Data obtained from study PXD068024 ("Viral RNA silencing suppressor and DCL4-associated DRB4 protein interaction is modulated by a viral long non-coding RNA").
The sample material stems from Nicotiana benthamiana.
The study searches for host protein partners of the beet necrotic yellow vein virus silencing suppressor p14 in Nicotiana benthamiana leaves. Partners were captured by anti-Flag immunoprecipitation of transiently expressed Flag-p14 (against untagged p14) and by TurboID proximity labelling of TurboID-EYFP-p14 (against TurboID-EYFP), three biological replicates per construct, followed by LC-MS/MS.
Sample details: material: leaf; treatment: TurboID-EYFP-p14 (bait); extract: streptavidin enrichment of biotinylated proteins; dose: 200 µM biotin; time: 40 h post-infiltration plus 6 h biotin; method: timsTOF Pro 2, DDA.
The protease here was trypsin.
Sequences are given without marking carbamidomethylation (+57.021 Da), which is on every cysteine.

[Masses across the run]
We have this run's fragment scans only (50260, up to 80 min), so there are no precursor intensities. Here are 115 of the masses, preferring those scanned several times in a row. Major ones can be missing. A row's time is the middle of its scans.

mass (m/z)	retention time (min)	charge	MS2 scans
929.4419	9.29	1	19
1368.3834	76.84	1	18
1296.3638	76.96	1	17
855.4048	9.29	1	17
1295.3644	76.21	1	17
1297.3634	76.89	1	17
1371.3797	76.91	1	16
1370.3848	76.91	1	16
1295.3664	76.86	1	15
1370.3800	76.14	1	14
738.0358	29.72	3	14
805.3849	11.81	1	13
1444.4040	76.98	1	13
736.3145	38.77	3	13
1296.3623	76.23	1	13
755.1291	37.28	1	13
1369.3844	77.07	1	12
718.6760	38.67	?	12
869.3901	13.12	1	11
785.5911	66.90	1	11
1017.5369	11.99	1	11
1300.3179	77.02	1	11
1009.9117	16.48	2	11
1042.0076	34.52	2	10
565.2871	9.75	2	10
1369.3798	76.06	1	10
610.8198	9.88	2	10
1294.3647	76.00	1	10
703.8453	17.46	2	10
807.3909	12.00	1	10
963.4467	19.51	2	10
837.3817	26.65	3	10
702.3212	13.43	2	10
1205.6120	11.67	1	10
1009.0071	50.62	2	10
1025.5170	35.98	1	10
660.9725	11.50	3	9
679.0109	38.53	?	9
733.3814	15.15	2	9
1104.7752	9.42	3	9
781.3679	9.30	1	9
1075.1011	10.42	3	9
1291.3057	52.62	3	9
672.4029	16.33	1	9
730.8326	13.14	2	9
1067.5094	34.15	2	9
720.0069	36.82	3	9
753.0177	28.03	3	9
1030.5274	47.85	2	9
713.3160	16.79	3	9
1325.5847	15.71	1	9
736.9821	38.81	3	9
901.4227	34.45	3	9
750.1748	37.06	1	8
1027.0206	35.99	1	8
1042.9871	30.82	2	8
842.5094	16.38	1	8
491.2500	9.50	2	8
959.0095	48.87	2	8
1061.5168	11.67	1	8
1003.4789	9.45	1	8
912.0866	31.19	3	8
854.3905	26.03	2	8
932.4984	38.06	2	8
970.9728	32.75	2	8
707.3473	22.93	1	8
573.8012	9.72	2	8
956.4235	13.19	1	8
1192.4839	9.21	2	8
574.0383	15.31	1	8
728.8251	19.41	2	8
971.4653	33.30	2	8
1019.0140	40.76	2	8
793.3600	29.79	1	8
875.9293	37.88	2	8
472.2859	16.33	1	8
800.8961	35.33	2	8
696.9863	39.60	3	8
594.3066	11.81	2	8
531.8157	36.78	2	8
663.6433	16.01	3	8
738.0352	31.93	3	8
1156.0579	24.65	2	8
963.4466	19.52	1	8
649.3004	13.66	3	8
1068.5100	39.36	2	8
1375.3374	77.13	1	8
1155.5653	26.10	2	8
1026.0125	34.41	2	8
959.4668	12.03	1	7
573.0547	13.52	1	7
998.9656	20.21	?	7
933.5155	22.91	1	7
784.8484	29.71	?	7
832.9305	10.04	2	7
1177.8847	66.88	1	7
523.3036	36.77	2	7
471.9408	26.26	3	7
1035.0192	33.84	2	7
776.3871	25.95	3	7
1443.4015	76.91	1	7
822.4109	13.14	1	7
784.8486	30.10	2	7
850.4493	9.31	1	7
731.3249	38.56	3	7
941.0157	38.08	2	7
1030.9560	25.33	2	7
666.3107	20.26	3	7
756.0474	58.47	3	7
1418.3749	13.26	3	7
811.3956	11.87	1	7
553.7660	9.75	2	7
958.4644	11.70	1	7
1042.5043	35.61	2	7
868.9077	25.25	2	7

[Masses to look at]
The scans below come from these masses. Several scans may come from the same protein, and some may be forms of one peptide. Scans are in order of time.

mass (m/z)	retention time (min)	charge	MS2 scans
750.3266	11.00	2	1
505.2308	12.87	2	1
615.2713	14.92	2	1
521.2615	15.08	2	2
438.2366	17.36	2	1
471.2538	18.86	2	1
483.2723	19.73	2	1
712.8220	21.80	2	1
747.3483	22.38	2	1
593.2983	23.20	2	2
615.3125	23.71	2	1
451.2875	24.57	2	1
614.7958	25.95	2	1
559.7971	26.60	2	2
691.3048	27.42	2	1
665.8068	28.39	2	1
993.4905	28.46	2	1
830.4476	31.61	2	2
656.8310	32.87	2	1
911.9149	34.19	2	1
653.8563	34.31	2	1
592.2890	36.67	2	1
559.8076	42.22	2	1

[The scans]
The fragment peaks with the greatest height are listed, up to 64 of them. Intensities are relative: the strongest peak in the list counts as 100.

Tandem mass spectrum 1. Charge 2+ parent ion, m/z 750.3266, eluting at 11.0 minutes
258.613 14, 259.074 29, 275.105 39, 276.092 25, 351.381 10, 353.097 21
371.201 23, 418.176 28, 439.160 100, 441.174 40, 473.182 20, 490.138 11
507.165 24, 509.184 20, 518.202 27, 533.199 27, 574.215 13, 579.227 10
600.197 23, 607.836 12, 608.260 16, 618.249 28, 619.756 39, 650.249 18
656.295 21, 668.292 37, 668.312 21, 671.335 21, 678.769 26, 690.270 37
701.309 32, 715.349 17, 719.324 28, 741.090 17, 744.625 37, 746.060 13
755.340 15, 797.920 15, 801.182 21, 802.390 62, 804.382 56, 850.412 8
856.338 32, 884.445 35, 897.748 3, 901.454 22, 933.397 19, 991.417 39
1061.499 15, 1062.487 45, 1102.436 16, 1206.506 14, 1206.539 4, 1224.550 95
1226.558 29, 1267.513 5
Best match: M[Oxidation]QYCVSCAIHSK (99%)
Protein: 40S ribosomal protein S26 (LOC104223203, A0A1U7W6Q8, Nicotiana sylvestris)
Annotation: 259.074 -> b2-NH3, 371.201 -> y3, 418.176 -> internal VSCA, 439.160 -> b3, 507.165 -> internal CVSC, 668.292 -> y11-NH3²⁺, 715.349 -> y6, 802.390 -> y7, 884.445 -> y8-NH3, 901.454 -> y8, 1061.499 -> y9, 1206.539 -> y10-H2O, 1224.550 -> y10

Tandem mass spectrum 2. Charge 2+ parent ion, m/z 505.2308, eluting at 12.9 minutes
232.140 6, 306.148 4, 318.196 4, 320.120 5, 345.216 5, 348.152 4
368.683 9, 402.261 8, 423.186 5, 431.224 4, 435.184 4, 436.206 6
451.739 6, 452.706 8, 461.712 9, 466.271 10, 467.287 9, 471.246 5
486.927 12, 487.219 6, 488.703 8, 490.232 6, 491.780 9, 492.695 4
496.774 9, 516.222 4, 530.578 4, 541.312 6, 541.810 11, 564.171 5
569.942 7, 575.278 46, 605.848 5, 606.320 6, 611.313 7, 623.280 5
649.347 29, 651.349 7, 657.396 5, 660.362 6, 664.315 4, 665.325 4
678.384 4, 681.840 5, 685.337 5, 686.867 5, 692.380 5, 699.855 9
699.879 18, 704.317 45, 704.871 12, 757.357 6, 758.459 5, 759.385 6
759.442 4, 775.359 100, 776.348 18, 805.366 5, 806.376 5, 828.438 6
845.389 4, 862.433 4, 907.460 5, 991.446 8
Best match: SFAEDDIGR (75%)
Protein: Exocyst complex component SEC10b-like (LOC107832087, A0AC58UP05, Nicotiana tabacum), if the peptide is right
Annotation: 232.140 -> y2, 306.148 -> b3, 348.152 -> internal FAE, 435.184 -> b4, 452.706 -> y8-H2O²⁺, 461.712 -> y8²⁺, 575.278 -> y5, 704.317 -> y6, 757.357 -> y7-H2O, 775.359 -> y7

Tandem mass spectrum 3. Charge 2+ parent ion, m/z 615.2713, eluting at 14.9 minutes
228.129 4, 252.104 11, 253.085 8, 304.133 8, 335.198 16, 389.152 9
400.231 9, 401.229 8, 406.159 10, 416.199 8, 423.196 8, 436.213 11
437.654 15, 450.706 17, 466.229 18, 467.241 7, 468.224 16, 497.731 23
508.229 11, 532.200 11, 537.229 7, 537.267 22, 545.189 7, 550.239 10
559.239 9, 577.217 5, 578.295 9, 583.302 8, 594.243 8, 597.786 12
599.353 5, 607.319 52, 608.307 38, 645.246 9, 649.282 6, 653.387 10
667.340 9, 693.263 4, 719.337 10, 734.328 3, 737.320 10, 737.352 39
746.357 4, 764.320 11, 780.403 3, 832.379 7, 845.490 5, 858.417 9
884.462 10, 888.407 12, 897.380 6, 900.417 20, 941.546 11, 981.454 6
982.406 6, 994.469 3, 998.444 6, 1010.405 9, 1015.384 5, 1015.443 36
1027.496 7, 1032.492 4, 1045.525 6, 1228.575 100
Best match: DVDYEAAM[Oxidation]ATK (99%)
Protein: 4-alpha-glucanotransferase DPE2 (LOC107798208, A0AC58TLN6, Nicotiana tabacum)
Annotation: 450.706 -> y8²⁺, 466.229 -> y4, 508.229 -> y9²⁺, 537.267 -> y5, 608.307 -> y6, 693.263 -> b6, 719.337 -> y7-H2O, 737.352 -> y7, 764.320 -> b7, 900.417 -> y8, 1015.443 -> y9

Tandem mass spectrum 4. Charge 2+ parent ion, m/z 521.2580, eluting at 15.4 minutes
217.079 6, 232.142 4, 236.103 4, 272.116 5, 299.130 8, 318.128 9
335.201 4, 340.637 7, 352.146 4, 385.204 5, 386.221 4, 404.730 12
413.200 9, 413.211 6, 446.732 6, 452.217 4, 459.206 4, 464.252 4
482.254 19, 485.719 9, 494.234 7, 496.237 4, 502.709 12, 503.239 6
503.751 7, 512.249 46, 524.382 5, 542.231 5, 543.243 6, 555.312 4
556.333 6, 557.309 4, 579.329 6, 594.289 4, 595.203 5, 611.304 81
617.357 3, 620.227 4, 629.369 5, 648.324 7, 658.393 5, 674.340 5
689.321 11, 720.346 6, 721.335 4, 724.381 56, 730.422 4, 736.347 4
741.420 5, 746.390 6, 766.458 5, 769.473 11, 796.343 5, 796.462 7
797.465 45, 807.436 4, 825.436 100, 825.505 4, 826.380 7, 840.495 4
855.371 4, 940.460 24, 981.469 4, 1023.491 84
Best match: TDTIEFSTK (99%)
Protein: Phenazine biosynthesis-like domain-containing protein 1 (LOC104242294, A0A1U7XXJ7, Nicotiana sylvestris)
Annotation: 217.079 -> b2, 318.128 -> b3, 413.200 -> b4-H2O, 459.206 -> internal DTIE, 464.252 -> y4-H2O, 482.254 -> y4, 512.249 -> precursor-H2O²⁺, 611.304 -> y5, 689.321 -> b6-H2O, 724.381 -> y6, 807.436 -> y7-H2O, 825.436 -> y7, 940.460 -> y8

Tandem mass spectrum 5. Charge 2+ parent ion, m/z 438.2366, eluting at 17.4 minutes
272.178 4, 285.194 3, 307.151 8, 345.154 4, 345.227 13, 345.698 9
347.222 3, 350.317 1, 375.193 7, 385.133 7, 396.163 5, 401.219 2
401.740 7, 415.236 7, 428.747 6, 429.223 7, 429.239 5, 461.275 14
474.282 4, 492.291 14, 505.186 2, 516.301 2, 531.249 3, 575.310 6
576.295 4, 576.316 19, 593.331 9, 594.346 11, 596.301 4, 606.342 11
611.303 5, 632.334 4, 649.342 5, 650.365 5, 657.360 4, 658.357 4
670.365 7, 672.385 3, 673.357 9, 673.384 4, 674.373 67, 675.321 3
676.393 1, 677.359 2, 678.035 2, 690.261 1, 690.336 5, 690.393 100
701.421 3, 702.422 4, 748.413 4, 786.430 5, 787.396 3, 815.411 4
Best match: ANPTFGLR (95%)
Protein: Phenazine biosynthesis-like domain-containing protein 1 (LOC104242294, A0A1U7XXJ7, Nicotiana sylvestris)
Annotation: 345.227 -> y3, 345.698 -> y6²⁺, 429.239 -> precursor-H2O²⁺, 474.282 -> y4-H2O, 492.291 -> y4, 531.249 -> b5, 576.316 -> y5-NH3, 593.331 -> y5, 672.385 -> y6-H2O, 673.357 -> y6-NH3, 690.393 -> y6, 786.430 -> y7-H2O, 787.396 -> y7-NH3

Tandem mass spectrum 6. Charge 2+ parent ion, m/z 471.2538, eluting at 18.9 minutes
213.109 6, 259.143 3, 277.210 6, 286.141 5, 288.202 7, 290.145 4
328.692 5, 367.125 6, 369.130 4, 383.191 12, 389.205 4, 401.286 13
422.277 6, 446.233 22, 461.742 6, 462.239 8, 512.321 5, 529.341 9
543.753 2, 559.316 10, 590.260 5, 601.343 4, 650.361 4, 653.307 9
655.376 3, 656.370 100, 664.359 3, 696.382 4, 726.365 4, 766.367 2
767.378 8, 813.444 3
Best match: GDLPIGVDR (98%)
Protein: 4-alpha-glucanotransferase DPE2 (LOC107798208, A0AC58TLN6, Nicotiana tabacum)
Annotation: 286.141 -> b3, 290.145 -> y2, 328.692 -> y6²⁺, 383.191 -> b4, 446.233 -> y4, 559.316 -> y5, 656.370 -> y6

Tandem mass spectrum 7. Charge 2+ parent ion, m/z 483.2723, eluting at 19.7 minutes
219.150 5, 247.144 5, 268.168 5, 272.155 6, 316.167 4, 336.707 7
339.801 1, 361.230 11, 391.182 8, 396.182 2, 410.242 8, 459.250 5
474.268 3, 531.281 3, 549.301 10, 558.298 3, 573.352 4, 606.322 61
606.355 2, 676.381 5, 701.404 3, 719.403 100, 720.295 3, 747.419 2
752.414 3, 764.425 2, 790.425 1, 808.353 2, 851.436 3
Best match: FVLGTSVSR (90%)
Protein: Exocyst complex component SEC10b-like (LOC107832087, A0AC58UP05, Nicotiana tabacum)
Annotation: 219.150 -> a2, 247.144 -> b2, 474.268 -> precursor-H2O²⁺, 531.281 -> y5-H2O, 549.301 -> y5, 606.322 -> y6, 701.404 -> y7-H2O, 719.403 -> y7

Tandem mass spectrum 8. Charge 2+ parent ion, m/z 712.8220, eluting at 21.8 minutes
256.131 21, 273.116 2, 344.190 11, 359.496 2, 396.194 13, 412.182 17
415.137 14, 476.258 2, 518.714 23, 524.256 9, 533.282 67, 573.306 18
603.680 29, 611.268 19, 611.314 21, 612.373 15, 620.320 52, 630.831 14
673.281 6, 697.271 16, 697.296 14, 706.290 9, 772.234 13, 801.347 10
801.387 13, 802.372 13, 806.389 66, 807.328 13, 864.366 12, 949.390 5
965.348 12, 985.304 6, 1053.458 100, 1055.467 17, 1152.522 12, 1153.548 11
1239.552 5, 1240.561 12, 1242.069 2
Best match: ANSVSCWSGPGFR (99%)
Annotation: 273.116 -> b3, 476.258 -> y4, 518.714 -> y9-NH3²⁺, 533.282 -> y5, 611.268 -> y11-H2O²⁺, 620.320 -> y6, 806.389 -> y7, 949.390 -> b9, 1053.458 -> y9, 1152.522 -> y10, 1239.552 -> y11

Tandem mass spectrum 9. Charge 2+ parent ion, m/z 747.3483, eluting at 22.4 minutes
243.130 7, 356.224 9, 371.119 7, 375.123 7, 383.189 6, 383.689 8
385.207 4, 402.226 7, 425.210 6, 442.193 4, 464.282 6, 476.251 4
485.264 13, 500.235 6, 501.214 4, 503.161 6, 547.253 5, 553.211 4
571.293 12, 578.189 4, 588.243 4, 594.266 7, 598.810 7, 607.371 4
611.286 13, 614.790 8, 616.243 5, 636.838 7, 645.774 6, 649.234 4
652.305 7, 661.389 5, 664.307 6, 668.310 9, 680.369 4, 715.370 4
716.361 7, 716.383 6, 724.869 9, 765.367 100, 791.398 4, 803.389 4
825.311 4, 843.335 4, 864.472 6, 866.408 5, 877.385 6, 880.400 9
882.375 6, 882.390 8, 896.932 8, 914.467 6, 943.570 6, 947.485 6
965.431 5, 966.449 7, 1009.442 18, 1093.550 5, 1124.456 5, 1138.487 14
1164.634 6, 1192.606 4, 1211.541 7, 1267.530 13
Best match: ILEEEDPGWYSR (99%)
Protein: Acyl-CoA-binding domain-containing protein 4 (LOC104238460, A0A1U7XJQ9, Nicotiana sylvestris)
Annotation: 356.224 -> b3, 383.189 -> y6²⁺, 425.210 -> y3, 485.264 -> b4, 503.161 -> internal EEED, 594.266 -> y4-NH3, 611.286 -> y4, 668.310 -> y5, 765.367 -> y6, 880.400 -> y7, 1009.442 -> y8, 1138.487 -> y9, 1267.530 -> y10

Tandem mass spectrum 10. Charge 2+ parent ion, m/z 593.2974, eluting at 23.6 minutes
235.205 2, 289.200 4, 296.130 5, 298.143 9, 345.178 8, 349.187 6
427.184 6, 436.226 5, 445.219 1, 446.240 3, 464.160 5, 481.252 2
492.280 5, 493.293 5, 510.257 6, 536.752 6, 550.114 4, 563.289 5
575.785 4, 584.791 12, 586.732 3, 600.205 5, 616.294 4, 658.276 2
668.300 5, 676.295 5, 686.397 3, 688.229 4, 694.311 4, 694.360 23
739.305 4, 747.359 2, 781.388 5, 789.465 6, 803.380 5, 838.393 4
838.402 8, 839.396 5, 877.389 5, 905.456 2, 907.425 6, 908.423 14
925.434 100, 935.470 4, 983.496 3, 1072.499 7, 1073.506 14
Best match: IFSGSSDGFIR (99%)
Protein: Cirhin-like (LOC104232137, A0A1U7WY71, Nicotiana sylvestris)
Annotation: 536.752 -> y10²⁺, 584.791 -> precursor-NH3²⁺, 676.295 -> b7-H2O, 694.311 -> b7, 694.360 -> y6, 781.388 -> y7, 838.402 -> y8, 907.425 -> y9-H2O, 908.423 -> y9-NH3, 925.434 -> y9, 1072.499 -> y10

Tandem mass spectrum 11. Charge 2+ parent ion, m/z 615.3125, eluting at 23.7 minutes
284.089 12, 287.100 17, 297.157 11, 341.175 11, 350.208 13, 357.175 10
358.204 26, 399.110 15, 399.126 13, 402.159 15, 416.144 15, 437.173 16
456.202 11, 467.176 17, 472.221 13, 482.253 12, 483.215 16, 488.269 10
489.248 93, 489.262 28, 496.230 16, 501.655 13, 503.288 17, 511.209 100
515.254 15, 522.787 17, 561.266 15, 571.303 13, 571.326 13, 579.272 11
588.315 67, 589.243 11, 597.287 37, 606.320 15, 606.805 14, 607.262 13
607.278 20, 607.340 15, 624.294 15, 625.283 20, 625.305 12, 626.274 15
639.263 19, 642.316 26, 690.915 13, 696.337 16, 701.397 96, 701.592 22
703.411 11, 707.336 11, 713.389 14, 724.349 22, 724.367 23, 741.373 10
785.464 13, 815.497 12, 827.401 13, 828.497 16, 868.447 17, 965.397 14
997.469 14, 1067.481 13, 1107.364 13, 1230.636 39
Best match: EGDNLLVMPNK (99%)
Protein: Eukaryotic peptide chain release factor GTP-binding subunit ERF3A-like isoform X1 (LOC104229352, A0A1U7X1C8, Nicotiana sylvestris)
Annotation: 284.089 -> b3-H2O, 287.100 -> internal GDN, 358.204 -> y3, 399.110 -> b4-NH3, 416.144 -> b4, 472.221 -> y4-NH3, 489.248 -> y4, 511.209 -> b5-H2O, 588.315 -> y5, 606.805 -> precursor-NH3²⁺, 624.294 -> b6-H2O, 625.283 -> b6-NH3, 642.316 -> b6, 701.397 -> y6, 724.349 -> b7-NH3, 741.373 -> b7

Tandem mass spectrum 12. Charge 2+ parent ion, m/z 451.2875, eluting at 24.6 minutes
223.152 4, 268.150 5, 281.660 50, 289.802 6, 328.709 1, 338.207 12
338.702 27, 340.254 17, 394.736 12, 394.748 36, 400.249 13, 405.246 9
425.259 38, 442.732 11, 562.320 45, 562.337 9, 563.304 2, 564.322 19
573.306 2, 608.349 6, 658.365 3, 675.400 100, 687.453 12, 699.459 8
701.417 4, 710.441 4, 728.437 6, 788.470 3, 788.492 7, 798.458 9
Best match: unknown

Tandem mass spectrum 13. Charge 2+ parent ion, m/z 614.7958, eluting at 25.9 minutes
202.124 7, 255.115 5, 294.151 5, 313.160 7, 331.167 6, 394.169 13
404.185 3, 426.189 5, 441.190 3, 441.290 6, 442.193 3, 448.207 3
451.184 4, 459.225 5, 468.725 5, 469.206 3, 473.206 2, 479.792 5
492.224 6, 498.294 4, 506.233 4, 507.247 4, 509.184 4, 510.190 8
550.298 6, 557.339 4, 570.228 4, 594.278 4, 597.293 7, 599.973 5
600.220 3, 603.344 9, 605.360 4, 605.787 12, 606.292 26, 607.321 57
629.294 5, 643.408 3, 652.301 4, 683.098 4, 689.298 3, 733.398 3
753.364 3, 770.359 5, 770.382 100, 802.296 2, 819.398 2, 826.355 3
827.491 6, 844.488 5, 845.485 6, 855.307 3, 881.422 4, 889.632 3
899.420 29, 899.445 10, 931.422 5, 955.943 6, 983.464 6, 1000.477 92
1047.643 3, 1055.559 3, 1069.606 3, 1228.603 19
Best match: DITEYGEFVR (99%)
Protein: Exocyst complex component SEC10b-like (LOC107832087, A0AC58UP05, Nicotiana tabacum)
Annotation: 441.190 -> b4-H2O, 451.184 -> internal TEYG, 492.224 -> y8-NH3²⁺, 507.247 -> internal ITEY, 550.298 -> y4, 605.787 -> precursor-H2O²⁺, 606.292 -> precursor-NH3²⁺, 607.321 -> y5, 753.364 -> y6-NH3, 770.382 -> y6, 881.422 -> y7-H2O, 899.420 -> y7, 1000.477 -> y8

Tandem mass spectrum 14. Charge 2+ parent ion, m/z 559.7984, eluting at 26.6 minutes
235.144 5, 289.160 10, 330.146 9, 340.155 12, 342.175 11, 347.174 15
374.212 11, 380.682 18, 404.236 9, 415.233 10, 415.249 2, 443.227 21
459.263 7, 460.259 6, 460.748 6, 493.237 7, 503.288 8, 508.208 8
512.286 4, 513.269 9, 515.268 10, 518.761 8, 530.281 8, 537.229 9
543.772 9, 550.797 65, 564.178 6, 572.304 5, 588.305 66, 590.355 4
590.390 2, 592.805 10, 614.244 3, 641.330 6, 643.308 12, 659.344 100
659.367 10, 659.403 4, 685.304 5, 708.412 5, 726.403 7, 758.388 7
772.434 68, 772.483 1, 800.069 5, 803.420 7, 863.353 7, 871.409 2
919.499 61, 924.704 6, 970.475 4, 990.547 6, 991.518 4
Best match: QAFLAELGNR (99%)
Protein: Exocyst complex component SEC10b-like (LOC107832087, A0AC58UP05, Nicotiana tabacum)
Annotation: 289.160 -> y2, 330.146 -> b3-NH3, 347.174 -> b3, 443.227 -> b4-NH3, 459.263 -> y4, 460.259 -> b4, 550.797 -> precursor-H2O²⁺, 588.305 -> y5, 641.330 -> y6-H2O, 643.308 -> b6-NH3, 659.344 -> y6, 772.434 -> y7, 919.499 -> y8, 990.547 -> y9

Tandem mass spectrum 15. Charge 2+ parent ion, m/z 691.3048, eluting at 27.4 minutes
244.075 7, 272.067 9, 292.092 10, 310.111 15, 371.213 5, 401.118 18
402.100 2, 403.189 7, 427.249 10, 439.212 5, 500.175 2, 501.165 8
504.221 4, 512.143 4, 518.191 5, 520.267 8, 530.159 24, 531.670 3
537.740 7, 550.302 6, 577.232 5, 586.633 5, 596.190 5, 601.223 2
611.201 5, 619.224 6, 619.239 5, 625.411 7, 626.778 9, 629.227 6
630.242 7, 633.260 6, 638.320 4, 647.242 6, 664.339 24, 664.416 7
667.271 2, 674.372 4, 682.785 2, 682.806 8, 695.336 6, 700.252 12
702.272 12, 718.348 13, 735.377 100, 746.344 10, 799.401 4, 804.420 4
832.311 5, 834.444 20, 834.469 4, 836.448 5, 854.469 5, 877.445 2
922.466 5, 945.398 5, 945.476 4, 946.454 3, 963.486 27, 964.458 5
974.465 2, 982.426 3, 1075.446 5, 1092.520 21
Best match: ECEEVANLFDR (99%)
Protein: mRNA-decapping enzyme-like protein isoform X1 (LOC104237016, A0A1U7XIA7, Nicotiana sylvestris)
Annotation: 272.067 -> b2-H2O, 401.118 -> b3-H2O, 518.191 -> internal CEEV, 530.159 -> b4-H2O, 550.302 -> y4, 619.239 -> a5, 626.778 -> y10²⁺, 629.227 -> b5-H2O, 647.242 -> b5, 664.339 -> y5, 682.785 -> precursor-NH3²⁺, 700.252 -> b6-H2O, 718.348 -> y6-NH3, 735.377 -> y6, 832.311 -> b7, 834.444 -> y7, 945.398 -> b8, 945.476 -> y8-H2O, 946.454 -> y8-NH3, 963.486 -> y8, 1075.446 -> b9-NH3, 1092.520 -> y9

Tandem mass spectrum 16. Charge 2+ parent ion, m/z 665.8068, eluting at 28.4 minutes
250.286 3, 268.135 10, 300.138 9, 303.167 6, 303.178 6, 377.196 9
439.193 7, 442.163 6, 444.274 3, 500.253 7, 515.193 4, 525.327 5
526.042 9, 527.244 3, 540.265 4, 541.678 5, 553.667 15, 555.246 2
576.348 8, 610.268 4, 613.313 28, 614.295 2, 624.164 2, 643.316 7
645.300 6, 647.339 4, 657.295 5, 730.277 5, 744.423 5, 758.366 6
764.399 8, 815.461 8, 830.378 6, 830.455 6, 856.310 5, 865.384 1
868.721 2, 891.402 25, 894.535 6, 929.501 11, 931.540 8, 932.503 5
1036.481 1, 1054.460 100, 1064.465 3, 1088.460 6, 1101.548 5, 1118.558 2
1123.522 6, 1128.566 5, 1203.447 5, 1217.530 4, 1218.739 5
Best match: LYYDYYFQR (99%)
Protein: 4-alpha-glucanotransferase DPE2 (LOC107798208, A0AC58TLN6, Nicotiana tabacum)
Annotation: 303.178 -> y2, 442.163 -> internal YYD, 555.246 -> b4, 613.313 -> y4, 657.295 -> precursor-NH3²⁺, 891.402 -> y6, 1054.460 -> y7, 1217.530 -> y8

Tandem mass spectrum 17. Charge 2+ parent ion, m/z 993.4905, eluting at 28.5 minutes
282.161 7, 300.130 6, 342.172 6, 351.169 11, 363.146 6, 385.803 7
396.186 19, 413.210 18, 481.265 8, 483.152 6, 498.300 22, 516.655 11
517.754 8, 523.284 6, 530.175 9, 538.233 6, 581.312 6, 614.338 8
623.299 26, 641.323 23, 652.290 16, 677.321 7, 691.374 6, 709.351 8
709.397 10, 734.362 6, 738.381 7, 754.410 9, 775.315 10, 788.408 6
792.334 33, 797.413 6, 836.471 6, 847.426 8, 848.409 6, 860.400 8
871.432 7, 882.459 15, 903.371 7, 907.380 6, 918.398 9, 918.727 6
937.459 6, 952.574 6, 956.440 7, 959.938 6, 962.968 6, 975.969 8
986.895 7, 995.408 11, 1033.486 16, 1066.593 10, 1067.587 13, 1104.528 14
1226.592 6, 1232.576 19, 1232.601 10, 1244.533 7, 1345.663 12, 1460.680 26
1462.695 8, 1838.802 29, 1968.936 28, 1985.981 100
Best match: LNNALDLQALQDEDQSAK (99%)
Protein: Late blight resistance protein homolog R1A-3 (LOC104225866, A0A1U7WBN7, Nicotiana sylvestris)
Annotation: 300.130 -> internal NNA, 342.172 -> b3, 396.186 -> b4-NH3, 413.210 -> b4, 641.323 -> b6, 677.321 -> y6, 754.410 -> b7, 775.315 -> y7-NH3, 792.334 -> y7, 871.432 -> y16-NH3²⁺, 882.459 -> b8, 903.371 -> y8-NH3, 1033.486 -> y9, 1066.593 -> b10, 1067.587 -> b10+i, 1104.528 -> y10, 1232.576 -> y11, 1345.663 -> y12, 1460.680 -> y13, 1985.981 -> precursor

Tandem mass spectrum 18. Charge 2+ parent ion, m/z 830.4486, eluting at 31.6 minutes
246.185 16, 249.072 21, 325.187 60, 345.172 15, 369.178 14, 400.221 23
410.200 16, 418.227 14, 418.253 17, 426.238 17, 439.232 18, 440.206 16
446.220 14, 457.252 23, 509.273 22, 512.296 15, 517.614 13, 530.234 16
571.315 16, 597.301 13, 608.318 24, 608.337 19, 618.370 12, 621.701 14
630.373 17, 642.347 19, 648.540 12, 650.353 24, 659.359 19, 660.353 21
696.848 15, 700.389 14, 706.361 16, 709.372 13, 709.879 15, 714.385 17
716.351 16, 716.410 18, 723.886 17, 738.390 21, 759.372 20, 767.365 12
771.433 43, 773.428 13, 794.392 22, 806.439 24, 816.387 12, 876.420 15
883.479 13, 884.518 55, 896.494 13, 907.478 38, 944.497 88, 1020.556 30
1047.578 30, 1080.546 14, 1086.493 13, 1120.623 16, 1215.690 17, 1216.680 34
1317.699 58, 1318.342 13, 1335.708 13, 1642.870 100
Best match: LTQPYIGQELLQEK (90%)
Protein: 4-alpha-glucanotransferase DPE2 (LOC107798208, A0AC58TLN6, Nicotiana tabacum)
Annotation: 325.187 -> b3-H2O, 630.373 -> y5, 650.353 -> y11-H2O²⁺, 659.359 -> y11²⁺, 714.385 -> y12-H2O²⁺, 716.410 -> b6, 773.428 -> b7, 883.479 -> b8-H2O, 944.497 -> y8, 1317.699 -> y11

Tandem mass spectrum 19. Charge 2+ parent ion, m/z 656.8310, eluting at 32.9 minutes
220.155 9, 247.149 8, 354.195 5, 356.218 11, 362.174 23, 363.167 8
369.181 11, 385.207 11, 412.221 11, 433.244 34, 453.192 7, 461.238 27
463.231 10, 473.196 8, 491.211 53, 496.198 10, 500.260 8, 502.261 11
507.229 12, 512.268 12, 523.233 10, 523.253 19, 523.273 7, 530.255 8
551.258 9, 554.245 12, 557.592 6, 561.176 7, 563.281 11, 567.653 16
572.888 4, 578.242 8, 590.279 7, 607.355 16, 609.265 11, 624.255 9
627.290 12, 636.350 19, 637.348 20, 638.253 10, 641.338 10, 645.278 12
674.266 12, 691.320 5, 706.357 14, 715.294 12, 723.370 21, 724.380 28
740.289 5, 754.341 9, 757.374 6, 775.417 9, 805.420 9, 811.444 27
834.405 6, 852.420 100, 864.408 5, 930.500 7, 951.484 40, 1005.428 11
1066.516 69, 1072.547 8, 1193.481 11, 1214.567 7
Best match: VFDVESINFSR (99%)
Protein: Late blight resistance protein homolog R1A-3 (LOC104225866, A0A1U7WBN7, Nicotiana sylvestris)
Annotation: 247.149 -> b2, 362.174 -> b3, 433.244 -> a4, 461.238 -> b4, 491.211 -> internal FDVE, 523.253 -> y4, 590.279 -> b5, 636.350 -> y5, 706.357 -> y6-NH3, 723.370 -> y6, 834.405 -> y7-H2O, 852.420 -> y7, 951.484 -> y8, 1066.516 -> y9

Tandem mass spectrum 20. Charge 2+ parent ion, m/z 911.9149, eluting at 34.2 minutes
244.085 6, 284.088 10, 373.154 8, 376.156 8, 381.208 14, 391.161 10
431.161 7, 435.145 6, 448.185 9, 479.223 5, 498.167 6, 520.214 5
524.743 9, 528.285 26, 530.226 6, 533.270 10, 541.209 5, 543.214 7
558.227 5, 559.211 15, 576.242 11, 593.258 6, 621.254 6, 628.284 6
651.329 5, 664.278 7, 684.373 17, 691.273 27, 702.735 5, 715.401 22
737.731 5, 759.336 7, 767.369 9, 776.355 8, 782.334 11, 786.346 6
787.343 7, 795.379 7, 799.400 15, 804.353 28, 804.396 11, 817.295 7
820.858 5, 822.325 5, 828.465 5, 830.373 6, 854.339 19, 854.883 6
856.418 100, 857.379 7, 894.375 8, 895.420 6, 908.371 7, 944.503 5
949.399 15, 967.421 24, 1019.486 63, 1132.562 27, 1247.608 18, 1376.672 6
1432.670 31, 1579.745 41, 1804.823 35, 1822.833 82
Best match: GGEFGQDIYGDGVFAYK (99%)
Protein: Uncharacterized protein LOC104223158 (LOC104223158, A0A1U7VYI3, Nicotiana sylvestris)
Annotation: 373.154 -> b4-H2O, 381.208 -> y3, 391.161 -> b4, 448.185 -> b5, 528.285 -> y4, 558.227 -> b6-H2O, 559.211 -> b6-NH3, 576.242 -> b6, 684.373 -> y6, 691.273 -> b7, 776.355 -> a8, 786.346 -> b8-H2O, 799.400 -> y7, 804.353 -> b8, 854.883 -> y15²⁺, 856.418 -> y8, 949.399 -> b9-H2O, 967.421 -> b9, 1019.486 -> y9, 1132.562 -> y10, 1247.608 -> y11, 1432.670 -> y13, 1579.745 -> y14, 1822.833 -> precursor

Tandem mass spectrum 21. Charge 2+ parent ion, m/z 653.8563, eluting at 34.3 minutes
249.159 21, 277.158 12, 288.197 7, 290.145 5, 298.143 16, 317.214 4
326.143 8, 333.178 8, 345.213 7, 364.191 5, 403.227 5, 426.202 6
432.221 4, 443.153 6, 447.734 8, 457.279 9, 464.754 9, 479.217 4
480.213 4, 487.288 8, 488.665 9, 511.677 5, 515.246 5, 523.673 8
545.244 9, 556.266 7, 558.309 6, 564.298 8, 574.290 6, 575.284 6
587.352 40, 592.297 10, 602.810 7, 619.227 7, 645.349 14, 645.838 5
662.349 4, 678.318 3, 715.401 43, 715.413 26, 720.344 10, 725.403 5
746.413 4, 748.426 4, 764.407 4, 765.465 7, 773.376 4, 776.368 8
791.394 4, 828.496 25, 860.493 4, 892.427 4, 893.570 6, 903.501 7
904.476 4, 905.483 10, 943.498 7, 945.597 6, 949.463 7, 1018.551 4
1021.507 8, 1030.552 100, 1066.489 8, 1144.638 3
Best match: YLSDLQALDLR (99%)
Protein: Acyl-CoA-binding domain-containing protein 4 (LOC104238460, A0A1U7XJQ9, Nicotiana sylvestris)
Annotation: 249.159 -> a2, 277.158 -> b2, 364.191 -> b3, 403.227 -> y3, 479.217 -> b4, 574.290 -> b5-H2O, 587.352 -> y5, 592.297 -> b5, 645.349 -> precursor-NH3²⁺, 715.413 -> y6, 720.344 -> b6, 773.376 -> b7-H2O, 791.394 -> b7, 828.496 -> y7, 904.476 -> b8, 1030.552 -> y9

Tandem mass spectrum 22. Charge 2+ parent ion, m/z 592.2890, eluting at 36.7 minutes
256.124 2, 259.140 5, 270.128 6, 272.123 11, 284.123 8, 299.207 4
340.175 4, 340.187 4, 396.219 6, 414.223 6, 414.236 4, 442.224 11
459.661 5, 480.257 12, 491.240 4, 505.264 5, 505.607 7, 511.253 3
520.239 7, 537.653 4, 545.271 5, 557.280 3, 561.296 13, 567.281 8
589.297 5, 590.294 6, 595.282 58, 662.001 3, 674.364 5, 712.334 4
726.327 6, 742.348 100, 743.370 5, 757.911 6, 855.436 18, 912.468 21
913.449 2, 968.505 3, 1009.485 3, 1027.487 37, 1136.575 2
Best match: GVDGLFDSFAR (99%)
Protein: Exocyst complex component SEC10b-like (LOC107832087, A0AC58UP05, Nicotiana tabacum)
Annotation: 272.123 -> b3, 414.236 -> a5, 442.224 -> b5, 480.257 -> y4, 589.297 -> b6, 595.282 -> y5, 742.348 -> y6, 855.436 -> y7, 912.468 -> y8, 1009.485 -> y9-H2O, 1027.487 -> y9

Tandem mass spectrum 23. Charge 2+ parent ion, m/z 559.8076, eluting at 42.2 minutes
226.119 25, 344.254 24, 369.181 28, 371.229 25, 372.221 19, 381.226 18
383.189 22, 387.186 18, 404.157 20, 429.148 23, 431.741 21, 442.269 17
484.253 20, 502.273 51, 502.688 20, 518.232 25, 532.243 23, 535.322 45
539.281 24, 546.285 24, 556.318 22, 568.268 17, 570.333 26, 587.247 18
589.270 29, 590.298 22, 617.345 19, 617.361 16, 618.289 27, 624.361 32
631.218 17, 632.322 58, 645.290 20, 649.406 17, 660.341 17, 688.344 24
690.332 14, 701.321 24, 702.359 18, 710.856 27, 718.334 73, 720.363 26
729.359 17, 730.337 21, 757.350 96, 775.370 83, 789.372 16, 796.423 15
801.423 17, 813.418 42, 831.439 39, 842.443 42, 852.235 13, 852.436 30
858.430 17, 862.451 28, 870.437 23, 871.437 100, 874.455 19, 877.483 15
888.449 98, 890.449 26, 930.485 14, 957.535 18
Best match: AVTVMEGSLLV (95%)
Protein: Phenazine biosynthesis-like domain-containing protein 1 (LOC104242294, A0A1U7XXJ7, Nicotiana sylvestris)
Annotation: 344.254 -> y3, 371.229 -> b4, 387.186 -> internal EGSL, 484.253 -> b5-H2O, 502.273 -> b5, 617.345 -> y6, 660.341 -> a7, 688.344 -> b7, 757.350 -> b8-H2O, 775.370 -> b8, 870.437 -> b9-H2O, 888.449 -> b9, 930.485 -> y9-H2O

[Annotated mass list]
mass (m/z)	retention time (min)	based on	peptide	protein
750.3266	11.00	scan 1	M[Oxidation]QYCVSCAIHSK	40S ribosomal protein S26 (A0A1U7W6Q8)
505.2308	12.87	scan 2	SFAEDDIGR (uncertain)	Exocyst complex component SEC10b-like (A0AC58UP05), if the peptide is right
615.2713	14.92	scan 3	DVDYEAAM[Oxidation]ATK	4-alpha-glucanotransferase DPE2 (A0AC58TLN6)
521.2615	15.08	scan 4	TDTIEFSTK	Phenazine biosynthesis-like domain-containing protein 1 (A0A1U7XXJ7)
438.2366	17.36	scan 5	ANPTFGLR	Phenazine biosynthesis-like domain-containing protein 1 (A0A1U7XXJ7)
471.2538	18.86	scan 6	GDLPIGVDR	4-alpha-glucanotransferase DPE2 (A0AC58TLN6)
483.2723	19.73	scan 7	FVLGTSVSR	Exocyst complex component SEC10b-like (A0AC58UP05)
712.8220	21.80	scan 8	ANSVSCWSGPGFR	-
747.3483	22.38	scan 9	ILEEEDPGWYSR	Acyl-CoA-binding domain-containing protein 4 (A0A1U7XJQ9)
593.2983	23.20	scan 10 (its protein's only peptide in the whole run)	IFSGSSDGFIR	Cirhin-like (A0A1U7WY71) (rests on one peptide)
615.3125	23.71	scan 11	EGDNLLVMPNK	Eukaryotic peptide chain release factor GTP-binding subunit ERF3A-like isoform X1 (A0A1U7X1C8)
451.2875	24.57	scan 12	unassigned	-
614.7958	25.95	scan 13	DITEYGEFVR	Exocyst complex component SEC10b-like (A0AC58UP05)
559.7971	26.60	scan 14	QAFLAELGNR	Exocyst complex component SEC10b-like (A0AC58UP05)
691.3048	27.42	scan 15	ECEEVANLFDR	mRNA-decapping enzyme-like protein isoform X1 (A0A1U7XIA7)
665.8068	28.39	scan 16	LYYDYYFQR	4-alpha-glucanotransferase DPE2 (A0AC58TLN6)
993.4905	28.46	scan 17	LNNALDLQALQDEDQSAK	Late blight resistance protein homolog R1A-3 (A0A1U7WBN7)
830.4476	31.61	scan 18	LTQPYIGQELLQEK	4-alpha-glucanotransferase DPE2 (A0AC58TLN6)
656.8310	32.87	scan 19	VFDVESINFSR	Late blight resistance protein homolog R1A-3 (A0A1U7WBN7)
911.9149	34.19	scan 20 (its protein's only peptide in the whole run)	GGEFGQDIYGDGVFAYK	Uncharacterized protein LOC104223158 (A0A1U7VYI3) (rests on one peptide)
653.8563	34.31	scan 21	YLSDLQALDLR	Acyl-CoA-binding domain-containing protein 4 (A0A1U7XJQ9)
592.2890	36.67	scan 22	GVDGLFDSFAR	Exocyst complex component SEC10b-like (A0AC58UP05)
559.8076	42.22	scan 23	AVTVMEGSLLV	Phenazine biosynthesis-like domain-containing protein 1 (A0A1U7XXJ7)

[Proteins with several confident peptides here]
- Scans 3, 6, 16 and 18: 4 peptides of 4-alpha-glucanotransferase DPE2 (LOC107798208, A0AC58TLN6, Nicotiana tabacum). These scans cover residues 365-375, 483-491, 603-616 and 718-726 of its 966 residues.
- Scans 4, 5 and 23: 3 peptides of Phenazine biosynthesis-like domain-containing protein 1 (LOC104242294, A0A1U7XXJ7, Nicotiana sylvestris). These scans cover residues 61-68, 98-106 and 281-291 of its 291 residues.
- Scans 7, 13, 14 and 22: 4 peptides of Exocyst complex component SEC10b-like (LOC107832087, A0AC58UP05, Nicotiana tabacum). These scans cover residues 141-151, 569-577, 721-730 and 755-764 of its 833 residues. Scan 2 may belong here too.
- Scans 9 and 21: 2 peptides of Acyl-CoA-binding domain-containing protein 4 (LOC104238460, A0A1U7XJQ9, Nicotiana sylvestris). These scans cover residues 98-109 and 210-220 of its 672 residues.
- Scans 17 and 19: 2 peptides of Late blight resistance protein homolog R1A-3 (LOC104225866, A0A1U7WBN7, Nicotiana sylvestris). These scans cover residues 122-139 and 570-580 of its 886 residues.